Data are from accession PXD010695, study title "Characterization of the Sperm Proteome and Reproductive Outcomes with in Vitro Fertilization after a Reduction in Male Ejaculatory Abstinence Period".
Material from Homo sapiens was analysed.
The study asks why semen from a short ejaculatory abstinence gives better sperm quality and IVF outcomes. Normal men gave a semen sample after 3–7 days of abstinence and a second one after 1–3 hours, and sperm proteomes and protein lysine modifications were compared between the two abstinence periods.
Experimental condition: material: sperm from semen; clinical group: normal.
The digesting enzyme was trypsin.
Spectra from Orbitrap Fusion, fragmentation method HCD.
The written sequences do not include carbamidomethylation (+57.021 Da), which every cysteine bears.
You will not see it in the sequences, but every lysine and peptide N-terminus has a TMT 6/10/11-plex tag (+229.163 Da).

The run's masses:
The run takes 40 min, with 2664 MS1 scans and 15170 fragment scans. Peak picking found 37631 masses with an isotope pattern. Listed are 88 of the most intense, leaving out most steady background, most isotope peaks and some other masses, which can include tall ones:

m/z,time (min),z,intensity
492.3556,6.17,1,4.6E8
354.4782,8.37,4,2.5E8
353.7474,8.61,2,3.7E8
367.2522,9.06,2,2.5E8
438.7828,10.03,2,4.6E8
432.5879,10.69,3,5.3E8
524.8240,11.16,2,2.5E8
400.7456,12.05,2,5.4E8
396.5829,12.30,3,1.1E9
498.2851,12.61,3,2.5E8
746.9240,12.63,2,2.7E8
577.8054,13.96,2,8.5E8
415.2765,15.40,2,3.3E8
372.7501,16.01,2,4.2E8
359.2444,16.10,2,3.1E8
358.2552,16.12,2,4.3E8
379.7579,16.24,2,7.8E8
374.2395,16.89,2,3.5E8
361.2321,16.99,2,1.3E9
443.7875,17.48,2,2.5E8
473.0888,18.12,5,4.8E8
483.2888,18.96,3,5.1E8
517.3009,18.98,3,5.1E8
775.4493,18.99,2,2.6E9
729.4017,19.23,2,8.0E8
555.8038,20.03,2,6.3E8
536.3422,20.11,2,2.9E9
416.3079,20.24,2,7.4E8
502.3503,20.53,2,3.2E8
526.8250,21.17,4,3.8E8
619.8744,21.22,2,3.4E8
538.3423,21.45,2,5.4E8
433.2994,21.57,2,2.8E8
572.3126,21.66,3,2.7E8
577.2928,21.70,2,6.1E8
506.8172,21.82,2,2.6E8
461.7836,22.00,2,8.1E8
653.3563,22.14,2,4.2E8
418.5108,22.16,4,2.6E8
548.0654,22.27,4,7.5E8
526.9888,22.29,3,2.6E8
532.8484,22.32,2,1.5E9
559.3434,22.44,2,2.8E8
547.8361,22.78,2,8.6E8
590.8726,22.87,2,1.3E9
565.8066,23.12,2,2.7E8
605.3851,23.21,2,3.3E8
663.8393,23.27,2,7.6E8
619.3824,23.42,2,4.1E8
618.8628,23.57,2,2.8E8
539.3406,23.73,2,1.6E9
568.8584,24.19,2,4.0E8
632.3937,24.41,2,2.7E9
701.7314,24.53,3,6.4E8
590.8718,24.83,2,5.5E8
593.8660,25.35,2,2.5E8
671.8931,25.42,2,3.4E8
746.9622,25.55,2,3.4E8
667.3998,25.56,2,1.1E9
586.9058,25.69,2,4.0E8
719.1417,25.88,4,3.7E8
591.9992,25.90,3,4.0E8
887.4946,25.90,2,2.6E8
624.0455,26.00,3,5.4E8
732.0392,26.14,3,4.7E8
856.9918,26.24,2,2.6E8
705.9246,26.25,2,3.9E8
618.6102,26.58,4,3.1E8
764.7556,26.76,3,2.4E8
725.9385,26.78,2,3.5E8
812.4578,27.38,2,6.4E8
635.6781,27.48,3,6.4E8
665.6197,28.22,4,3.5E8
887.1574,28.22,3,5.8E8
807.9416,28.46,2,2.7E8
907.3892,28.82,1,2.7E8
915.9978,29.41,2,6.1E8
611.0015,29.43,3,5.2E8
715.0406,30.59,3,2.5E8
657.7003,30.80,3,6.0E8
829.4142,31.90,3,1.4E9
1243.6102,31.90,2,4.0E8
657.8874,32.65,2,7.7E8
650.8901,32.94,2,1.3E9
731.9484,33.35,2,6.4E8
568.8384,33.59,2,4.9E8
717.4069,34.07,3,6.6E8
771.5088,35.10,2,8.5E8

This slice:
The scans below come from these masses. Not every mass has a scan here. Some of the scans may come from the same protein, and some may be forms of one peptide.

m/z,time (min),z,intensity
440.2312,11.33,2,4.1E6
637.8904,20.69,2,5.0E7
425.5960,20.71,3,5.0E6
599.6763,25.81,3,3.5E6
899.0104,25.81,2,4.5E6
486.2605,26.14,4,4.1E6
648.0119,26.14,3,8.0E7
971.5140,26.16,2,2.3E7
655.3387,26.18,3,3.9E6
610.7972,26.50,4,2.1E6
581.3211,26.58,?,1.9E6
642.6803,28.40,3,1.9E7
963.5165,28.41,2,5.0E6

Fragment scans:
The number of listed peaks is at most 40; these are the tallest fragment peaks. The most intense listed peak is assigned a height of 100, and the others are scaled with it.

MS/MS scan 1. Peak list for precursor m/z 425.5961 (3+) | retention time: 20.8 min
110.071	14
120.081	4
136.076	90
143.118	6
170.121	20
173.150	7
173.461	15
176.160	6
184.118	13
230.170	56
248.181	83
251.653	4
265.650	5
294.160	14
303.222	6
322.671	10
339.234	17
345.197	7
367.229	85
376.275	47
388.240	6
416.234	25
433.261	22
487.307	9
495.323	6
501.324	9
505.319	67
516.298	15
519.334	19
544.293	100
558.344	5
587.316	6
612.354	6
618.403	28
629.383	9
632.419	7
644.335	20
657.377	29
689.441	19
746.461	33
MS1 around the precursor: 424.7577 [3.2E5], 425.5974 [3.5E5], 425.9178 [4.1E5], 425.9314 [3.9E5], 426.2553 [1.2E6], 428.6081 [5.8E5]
Peak labels: {"376.28": "y(1)+ +K", "505.32": "y(2)+ +E", "618.40": "y(3)+ +L", "345.20": "b(1)+ +D", "416.23": "b(2)+ +A", "544.29": "b(3)+ +Q", "657.38": "b(4)+ +I", "487.31": "y(2)-H2O+", "388.24": "a(2)+", "516.30": "a(3)+", "629.38": "a(4)+", "230.17": "intact tag"}
Peptide call: DAQILEK (confidence 99%)
Source protein: Cilia- and flagella-associated protein 45 (CFAP45, Q9UL16)

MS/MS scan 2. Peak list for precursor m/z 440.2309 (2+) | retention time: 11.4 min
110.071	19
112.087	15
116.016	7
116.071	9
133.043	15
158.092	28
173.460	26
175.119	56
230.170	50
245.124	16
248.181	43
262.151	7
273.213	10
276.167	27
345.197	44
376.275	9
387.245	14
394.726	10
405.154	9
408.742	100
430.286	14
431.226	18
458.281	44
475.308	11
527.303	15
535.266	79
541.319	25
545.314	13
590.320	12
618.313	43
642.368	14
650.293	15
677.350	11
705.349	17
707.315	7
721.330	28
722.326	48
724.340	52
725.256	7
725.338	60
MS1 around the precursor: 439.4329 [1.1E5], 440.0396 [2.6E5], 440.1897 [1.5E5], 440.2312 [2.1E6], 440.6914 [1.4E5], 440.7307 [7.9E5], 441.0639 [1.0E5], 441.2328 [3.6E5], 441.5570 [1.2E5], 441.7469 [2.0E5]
Peak labels: none
Peptide call: no confident match

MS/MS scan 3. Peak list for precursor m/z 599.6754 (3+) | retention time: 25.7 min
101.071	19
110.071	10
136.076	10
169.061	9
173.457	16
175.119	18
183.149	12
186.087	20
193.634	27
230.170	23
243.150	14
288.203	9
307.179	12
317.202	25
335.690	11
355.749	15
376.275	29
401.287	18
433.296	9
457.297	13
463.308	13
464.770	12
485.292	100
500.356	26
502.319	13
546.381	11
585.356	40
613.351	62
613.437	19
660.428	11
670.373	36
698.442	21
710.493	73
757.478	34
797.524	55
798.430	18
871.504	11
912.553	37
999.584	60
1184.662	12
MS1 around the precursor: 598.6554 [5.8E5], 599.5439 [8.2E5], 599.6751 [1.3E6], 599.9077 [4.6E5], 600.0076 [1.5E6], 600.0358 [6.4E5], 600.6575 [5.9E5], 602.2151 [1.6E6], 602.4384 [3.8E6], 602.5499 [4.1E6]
Peak labels: {"175.12": "y(1)+ +R", "288.20": "y(2)+ +L", "401.29": "y(3)+ +L", "500.36": "y(4)+ +V", "613.44": "y(5)+ +I", "710.49": "y(6)+ +P", "355.75": "y(6)++", "797.52": "y(7)+ +S", "912.55": "y(8)+ +D", "999.58": "y(9)+ +S", "1184.66": "y(11)+ +GQ", "317.20": "b(1)+ +S", "485.29": "b(3)+ +PA", "613.35": "b(4)+ +Q", "670.37": "b(5)+ +G", "798.43": "b(6)+ +Q", "457.30": "a(3)+", "585.36": "a(4)+", "186.09": "int(QG)", "101.07": "imm Q", "230.17": "intact tag"}
Peptide call: SPAQGQSDSPIVLLR (confidence 99%)
Source protein: Cilia- and flagella-associated protein 45 (CFAP45, Q9UL16)

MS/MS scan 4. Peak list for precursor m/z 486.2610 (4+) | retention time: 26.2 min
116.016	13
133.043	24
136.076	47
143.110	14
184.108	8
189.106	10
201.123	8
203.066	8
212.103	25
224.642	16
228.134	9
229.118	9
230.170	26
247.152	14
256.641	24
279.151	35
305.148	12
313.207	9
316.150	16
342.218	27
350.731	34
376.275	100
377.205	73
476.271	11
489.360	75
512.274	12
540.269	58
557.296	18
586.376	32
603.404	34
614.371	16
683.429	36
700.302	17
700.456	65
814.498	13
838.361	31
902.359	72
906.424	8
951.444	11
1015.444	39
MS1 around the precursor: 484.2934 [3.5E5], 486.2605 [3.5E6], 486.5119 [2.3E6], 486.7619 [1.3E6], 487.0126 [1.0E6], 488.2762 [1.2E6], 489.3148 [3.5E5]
Peak labels: {"376.28": "y(1)+ +K", "489.36": "y(2)+ +L", "603.40": "y(3)+ +N", "700.46": "y(4)+ +P", "350.73": "y(4)++", "814.50": "y(5)+ +N", "377.21": "b(1)+ +M[Oxidation]", "540.27": "b(2)+ +Y", "700.30": "b(3)+ +C", "902.36": "b(5)+ +SD", "1015.44": "b(6)+ +L", "586.38": "y(3)-NH3+", "683.43": "y(4)-NH3+", "342.22": "y(4)-NH3++", "476.27": "b(2)-CH4SO+", "838.36": "b(5)-CH4SO+", "951.44": "b(6)-CH4SO+", "512.27": "a(2)+", "184.11": "int(NP-CO)", "201.12": "int(DL-CO)", "203.07": "int(SD)", "212.10": "int(NP)", "228.13": "int(LN)", "229.12": "int(DL)", "316.15": "int(SDL)", "133.04": "imm C(cam)", "136.08": "imm Y", "230.17": "intact tag"}
Peptide call: M[Oxidation]YCSDLLNPNLK (confidence 99%)
Source protein: Sperm acrosome membrane-associated protein 3 (SPACA3, Q8IXA5)

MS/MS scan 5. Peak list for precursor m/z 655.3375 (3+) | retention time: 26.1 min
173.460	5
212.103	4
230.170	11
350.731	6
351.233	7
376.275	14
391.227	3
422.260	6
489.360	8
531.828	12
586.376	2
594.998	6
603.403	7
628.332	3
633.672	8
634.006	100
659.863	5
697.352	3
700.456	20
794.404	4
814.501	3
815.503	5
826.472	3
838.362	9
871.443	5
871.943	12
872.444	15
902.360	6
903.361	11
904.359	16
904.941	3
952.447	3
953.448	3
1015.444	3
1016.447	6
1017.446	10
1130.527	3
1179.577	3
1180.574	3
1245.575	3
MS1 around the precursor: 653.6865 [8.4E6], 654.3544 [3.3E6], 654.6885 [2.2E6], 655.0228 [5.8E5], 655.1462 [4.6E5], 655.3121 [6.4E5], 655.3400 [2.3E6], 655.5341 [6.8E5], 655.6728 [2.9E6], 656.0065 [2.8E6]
Peak labels: none
Peptide call: unidentified

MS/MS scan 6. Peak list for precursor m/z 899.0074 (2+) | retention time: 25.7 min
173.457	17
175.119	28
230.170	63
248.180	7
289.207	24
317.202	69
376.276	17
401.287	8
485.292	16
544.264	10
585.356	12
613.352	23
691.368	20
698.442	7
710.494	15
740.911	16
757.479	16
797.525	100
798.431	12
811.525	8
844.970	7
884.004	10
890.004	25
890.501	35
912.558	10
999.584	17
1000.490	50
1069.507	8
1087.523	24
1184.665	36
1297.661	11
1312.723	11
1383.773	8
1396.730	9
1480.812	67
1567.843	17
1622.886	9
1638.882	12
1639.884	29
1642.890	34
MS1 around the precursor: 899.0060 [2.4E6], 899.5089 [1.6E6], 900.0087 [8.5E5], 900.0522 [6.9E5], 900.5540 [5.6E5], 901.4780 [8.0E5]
Same neutral mass as scan 3, at another charge and at about the same time. Shared peaks include that scan's b(6)+, y(1)+, y(3)+, y(6)+, y(7)+, y(8)+, y(9)+ and y(11)+.
Peak labels: {"175.12": "y(1)+ +R", "401.29": "y(3)+ +LL", "710.49": "y(6)+ +PIV", "797.53": "y(7)+ +S", "912.56": "y(8)+ +D", "999.58": "y(9)+ +S", "1184.67": "y(11)+ +GQ", "1312.72": "y(12)+ +Q", "1383.77": "y(13)+ +A", "1480.81": "y(14)+ +P", "740.91": "y(14)++", "317.20": "b(1)+ +S", "485.29": "b(3)+ +PA", "613.35": "b(4)+ +Q", "798.43": "b(6)+ +GQ", "1000.49": "b(8)+ +SD", "1087.52": "b(9)+ +S", "1297.66": "b(11)+ +PI", "1396.73": "b(12)+ +V", "1622.89": "b(14)+ +LL", "1069.51": "b(9)-H2O+", "289.21": "a(1)+", "585.36": "a(4)+", "890.00": "precursor-H2O++", "890.50": "precursor-NH3++", "230.17": "intact tag"}
Peptide call: SPAQGQSDSPIVLLR (confidence 99%)
Source protein: Cilia- and flagella-associated protein 45 (CFAP45, Q9UL16)

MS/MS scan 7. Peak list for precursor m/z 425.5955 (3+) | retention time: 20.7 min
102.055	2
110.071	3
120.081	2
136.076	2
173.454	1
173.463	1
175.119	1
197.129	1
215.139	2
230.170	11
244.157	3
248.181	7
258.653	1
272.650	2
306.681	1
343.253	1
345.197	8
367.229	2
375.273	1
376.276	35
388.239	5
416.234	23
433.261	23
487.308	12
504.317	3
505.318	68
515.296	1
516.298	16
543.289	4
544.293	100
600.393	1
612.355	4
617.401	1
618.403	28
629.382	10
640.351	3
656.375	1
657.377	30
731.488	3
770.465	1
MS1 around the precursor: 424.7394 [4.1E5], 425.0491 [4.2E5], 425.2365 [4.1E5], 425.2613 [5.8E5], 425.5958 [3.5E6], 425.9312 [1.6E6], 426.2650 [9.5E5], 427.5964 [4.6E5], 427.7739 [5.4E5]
Same precursor as scan 1 and at about the same time. Shared peaks include scan 1's b(1)+, b(2)+, b(3)+, b(4)+, y(1)+, y(2)+ and y(3)+.
Peak labels: {"376.28": "y(1)+ +K", "505.32": "y(2)+ +E", "618.40": "y(3)+ +L", "731.49": "y(4)+ +I", "345.20": "b(1)+ +D", "416.23": "b(2)+ +A", "544.29": "b(3)+ +Q", "657.38": "b(4)+ +I", "770.47": "b(5)+ +L", "487.31": "y(2)-H2O+", "244.16": "y(2)-H2O++", "600.39": "y(3)-H2O+", "640.35": "b(4)-NH3+", "388.24": "a(2)+", "516.30": "a(3)+", "629.38": "a(4)+", "102.06": "imm E", "230.17": "intact tag"}
Peptide call: DAQILEK (confidence 99%)
Source protein: Cilia- and flagella-associated protein 45 (CFAP45, Q9UL16)

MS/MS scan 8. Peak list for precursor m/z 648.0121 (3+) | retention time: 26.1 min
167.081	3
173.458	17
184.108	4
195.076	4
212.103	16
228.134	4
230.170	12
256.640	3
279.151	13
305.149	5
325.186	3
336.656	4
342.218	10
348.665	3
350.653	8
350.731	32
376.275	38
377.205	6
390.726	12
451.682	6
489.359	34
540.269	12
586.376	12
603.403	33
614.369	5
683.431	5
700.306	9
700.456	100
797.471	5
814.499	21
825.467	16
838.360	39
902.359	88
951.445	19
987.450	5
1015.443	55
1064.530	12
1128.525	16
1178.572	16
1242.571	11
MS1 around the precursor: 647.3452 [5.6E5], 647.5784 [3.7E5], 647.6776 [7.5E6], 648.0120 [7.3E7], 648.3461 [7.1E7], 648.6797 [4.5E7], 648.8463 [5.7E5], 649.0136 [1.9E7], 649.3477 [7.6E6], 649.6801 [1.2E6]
The same neutral mass as scan 4, at another charge and at about the same time. Recurring here: that scan's b(5)+, b(6)+, y(1)+, y(2)+, y(3)+, y(4)+, y(4)++ and y(5)+.
Peak labels: {"376.28": "y(1)+ +K", "489.36": "y(2)+ +L", "603.40": "y(3)+ +N", "700.46": "y(4)+ +P", "350.73": "y(4)++", "814.50": "y(5)+ +N", "377.21": "b(1)+ +M[Oxidation]", "540.27": "b(2)+ +Y", "700.31": "b(3)+ +C", "902.36": "b(5)+ +SD", "1015.44": "b(6)+ +L", "1128.53": "b(7)+ +L", "1242.57": "b(8)+ +N", "586.38": "y(3)-NH3+", "683.43": "y(4)-NH3+", "342.22": "y(4)-NH3++", "797.47": "y(5)-NH3+", "838.36": "b(5)-CH4SO+", "951.45": "b(6)-CH4SO+", "1064.53": "b(7)-CH4SO+", "1178.57": "b(8)-CH4SO+", "987.45": "a(6)+", "184.11": "int(NP-CO)", "212.10": "int(NP)", "228.13": "int(LN)", "325.19": "int(LNP)", "230.17": "intact tag"}
Peptide call: M[Oxidation]YCSDLLNPNLK (confidence 99%)
Source protein: Sperm acrosome membrane-associated protein 3 (SPACA3, Q8IXA5)

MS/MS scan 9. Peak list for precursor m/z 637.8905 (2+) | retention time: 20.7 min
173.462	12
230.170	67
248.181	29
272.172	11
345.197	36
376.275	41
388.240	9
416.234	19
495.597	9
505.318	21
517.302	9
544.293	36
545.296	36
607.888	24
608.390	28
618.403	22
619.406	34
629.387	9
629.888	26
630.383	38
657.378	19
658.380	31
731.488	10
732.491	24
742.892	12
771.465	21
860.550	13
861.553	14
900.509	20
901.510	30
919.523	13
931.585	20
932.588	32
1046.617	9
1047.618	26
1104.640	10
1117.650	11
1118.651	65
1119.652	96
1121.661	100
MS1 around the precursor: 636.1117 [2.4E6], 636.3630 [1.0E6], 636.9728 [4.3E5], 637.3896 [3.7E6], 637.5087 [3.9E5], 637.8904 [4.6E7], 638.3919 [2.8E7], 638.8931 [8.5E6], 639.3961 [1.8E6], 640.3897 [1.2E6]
The same neutral mass as scan 1, at another charge and at about the same time. Recurring here: scan 1's b(1)+, b(2)+, b(3)+, b(4)+, y(1)+, y(2)+ and y(3)+.
Peak labels: {"376.28": "y(1)+ +K", "505.32": "y(2)+ +E", "618.40": "y(3)+ +L", "731.49": "y(4)+ +I", "345.20": "b(1)+ +D", "416.23": "b(2)+ +A", "544.29": "b(3)+ +Q", "657.38": "b(4)+ +I", "388.24": "a(2)+", "629.39": "a(4)+", "230.17": "intact tag"}
Peptide call: DAQILEK (confidence 99%)
Source protein: Cilia- and flagella-associated protein 45 (CFAP45, Q9UL16)

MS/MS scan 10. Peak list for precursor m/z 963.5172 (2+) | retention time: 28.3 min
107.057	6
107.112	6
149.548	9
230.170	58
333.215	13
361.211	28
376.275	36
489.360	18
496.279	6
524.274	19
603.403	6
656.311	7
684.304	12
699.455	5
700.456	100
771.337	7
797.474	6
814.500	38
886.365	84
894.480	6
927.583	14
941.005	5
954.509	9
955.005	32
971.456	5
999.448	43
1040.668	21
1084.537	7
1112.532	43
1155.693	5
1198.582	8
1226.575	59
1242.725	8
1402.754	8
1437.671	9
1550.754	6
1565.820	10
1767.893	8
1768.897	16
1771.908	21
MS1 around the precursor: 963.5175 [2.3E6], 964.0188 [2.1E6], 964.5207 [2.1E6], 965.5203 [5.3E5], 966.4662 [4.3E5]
Relative to scan 8, this peptide measures about 15.99 Da lighter. Recurring here: that scan's y(1)+, y(2)+, y(3)+, y(4)+ and y(5)+. Moved by the same mass: scan 8's b(1)+ to 361.21, b(2)+ to 524.27, b(3)+ to 684.30, b(5)+ to 886.37, b(6)+ to 999.45.
Peak labels: {"376.28": "y(1)+ +K", "489.36": "y(2)+ +L", "603.40": "y(3)+ +N", "700.46": "y(4)+ +P", "814.50": "y(5)+ +N", "927.58": "y(6)+ +L", "1040.67": "y(7)+ +L", "1155.69": "y(8)+ +D", "1242.73": "y(9)+ +S", "1402.75": "y(10)+ +C", "1565.82": "y(11)+ +Y", "361.21": "b(1)+ +M", "524.27": "b(2)+ +Y", "684.30": "b(3)+ +C", "771.34": "b(4)+ +S", "886.37": "b(5)+ +D", "999.45": "b(6)+ +L", "1112.53": "b(7)+ +L", "1226.58": "b(8)+ +N", "1437.67": "b(10)+ +PN", "1550.75": "b(11)+ +L", "797.47": "y(5)-NH3+", "333.22": "a(1)+", "496.28": "a(2)+", "656.31": "a(3)+", "971.46": "a(6)+", "1084.54": "a(7)+", "1198.58": "a(8)+", "954.51": "precursor-H2O++", "955.01": "precursor-NH3++", "230.17": "intact tag"}
Peptide call: MYCSDLLNPNLK (confidence 99%)
Source protein: Sperm acrosome membrane-associated protein 3 (SPACA3, Q8IXA5)

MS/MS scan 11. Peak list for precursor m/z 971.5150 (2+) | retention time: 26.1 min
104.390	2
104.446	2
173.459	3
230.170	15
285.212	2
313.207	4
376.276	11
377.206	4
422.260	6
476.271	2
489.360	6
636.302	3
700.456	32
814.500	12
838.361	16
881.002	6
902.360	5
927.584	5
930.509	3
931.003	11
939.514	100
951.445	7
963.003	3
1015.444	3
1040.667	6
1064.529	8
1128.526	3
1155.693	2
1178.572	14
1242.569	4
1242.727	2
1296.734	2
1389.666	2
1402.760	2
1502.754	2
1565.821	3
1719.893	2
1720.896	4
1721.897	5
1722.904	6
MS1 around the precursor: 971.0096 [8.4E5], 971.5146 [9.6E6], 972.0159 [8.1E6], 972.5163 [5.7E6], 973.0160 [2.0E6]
The same neutral mass as scan 4, at another charge and at about the same time. The peaks in common include scan 4's b(1)+, b(5)+, b(6)+, y(1)+, y(2)+, y(4)+ and y(5)+.
Peak labels: {"376.28": "y(1)+ +K", "489.36": "y(2)+ +L", "700.46": "y(4)+ +PN", "814.50": "y(5)+ +N", "927.58": "y(6)+ +L", "1040.67": "y(7)+ +L", "1155.69": "y(8)+ +D", "1242.73": "y(9)+ +S", "1402.76": "y(10)+ +C", "1565.82": "y(11)+ +Y", "377.21": "b(1)+ +M[Oxidation]", "902.36": "b(5)+", "1015.44": "b(6)+ +L", "1128.53": "b(7)+ +L", "1242.57": "b(8)+ +N", "476.27": "b(2)-CH4SO+", "636.30": "b(3)-CH4SO+", "838.36": "b(5)-CH4SO+", "951.45": "b(6)-CH4SO+", "1064.53": "b(7)-CH4SO+", "1178.57": "b(8)-CH4SO+", "1389.67": "b(10)-CH4SO+", "1502.75": "b(11)-CH4SO+", "939.51": "precursor-CH4SO++", "963.00": "precursor-NH3++", "230.17": "intact tag"}
Peptide call: M[Oxidation]YCSDLLNPNLK (confidence 99%)
Source protein: Sperm acrosome membrane-associated protein 3 (SPACA3, Q8IXA5)

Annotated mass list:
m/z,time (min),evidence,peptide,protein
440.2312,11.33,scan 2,no label,-
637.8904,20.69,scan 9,DAQILEK,CFAP45
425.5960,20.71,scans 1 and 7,DAQILEK,CFAP45
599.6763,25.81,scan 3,SPAQGQSDSPIVLLR,CFAP45
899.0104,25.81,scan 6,SPAQGQSDSPIVLLR,CFAP45
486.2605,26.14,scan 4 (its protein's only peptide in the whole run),M[Oxidation]YCSDLLNPNLK,SPACA3 (rests on one peptide)
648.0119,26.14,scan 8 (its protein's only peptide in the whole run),M[Oxidation]YCSDLLNPNLK,SPACA3 (rests on one peptide)
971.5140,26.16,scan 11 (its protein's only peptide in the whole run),M[Oxidation]YCSDLLNPNLK,SPACA3 (rests on one peptide)
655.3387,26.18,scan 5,no label,-
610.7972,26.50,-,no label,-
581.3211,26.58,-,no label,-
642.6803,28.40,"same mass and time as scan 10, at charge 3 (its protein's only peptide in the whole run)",MYCSDLLNPNLK,SPACA3 (rests on one peptide)
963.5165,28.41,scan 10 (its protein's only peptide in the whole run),MYCSDLLNPNLK,SPACA3 (rests on one peptide)

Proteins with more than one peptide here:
- Scans 1, 3, 6, 7 and 9: 2 peptides of Cilia- and flagella-associated protein 45 (CFAP45, Q9UL16). These scans cover residues 44-58 and 208-214 of its 551 residues.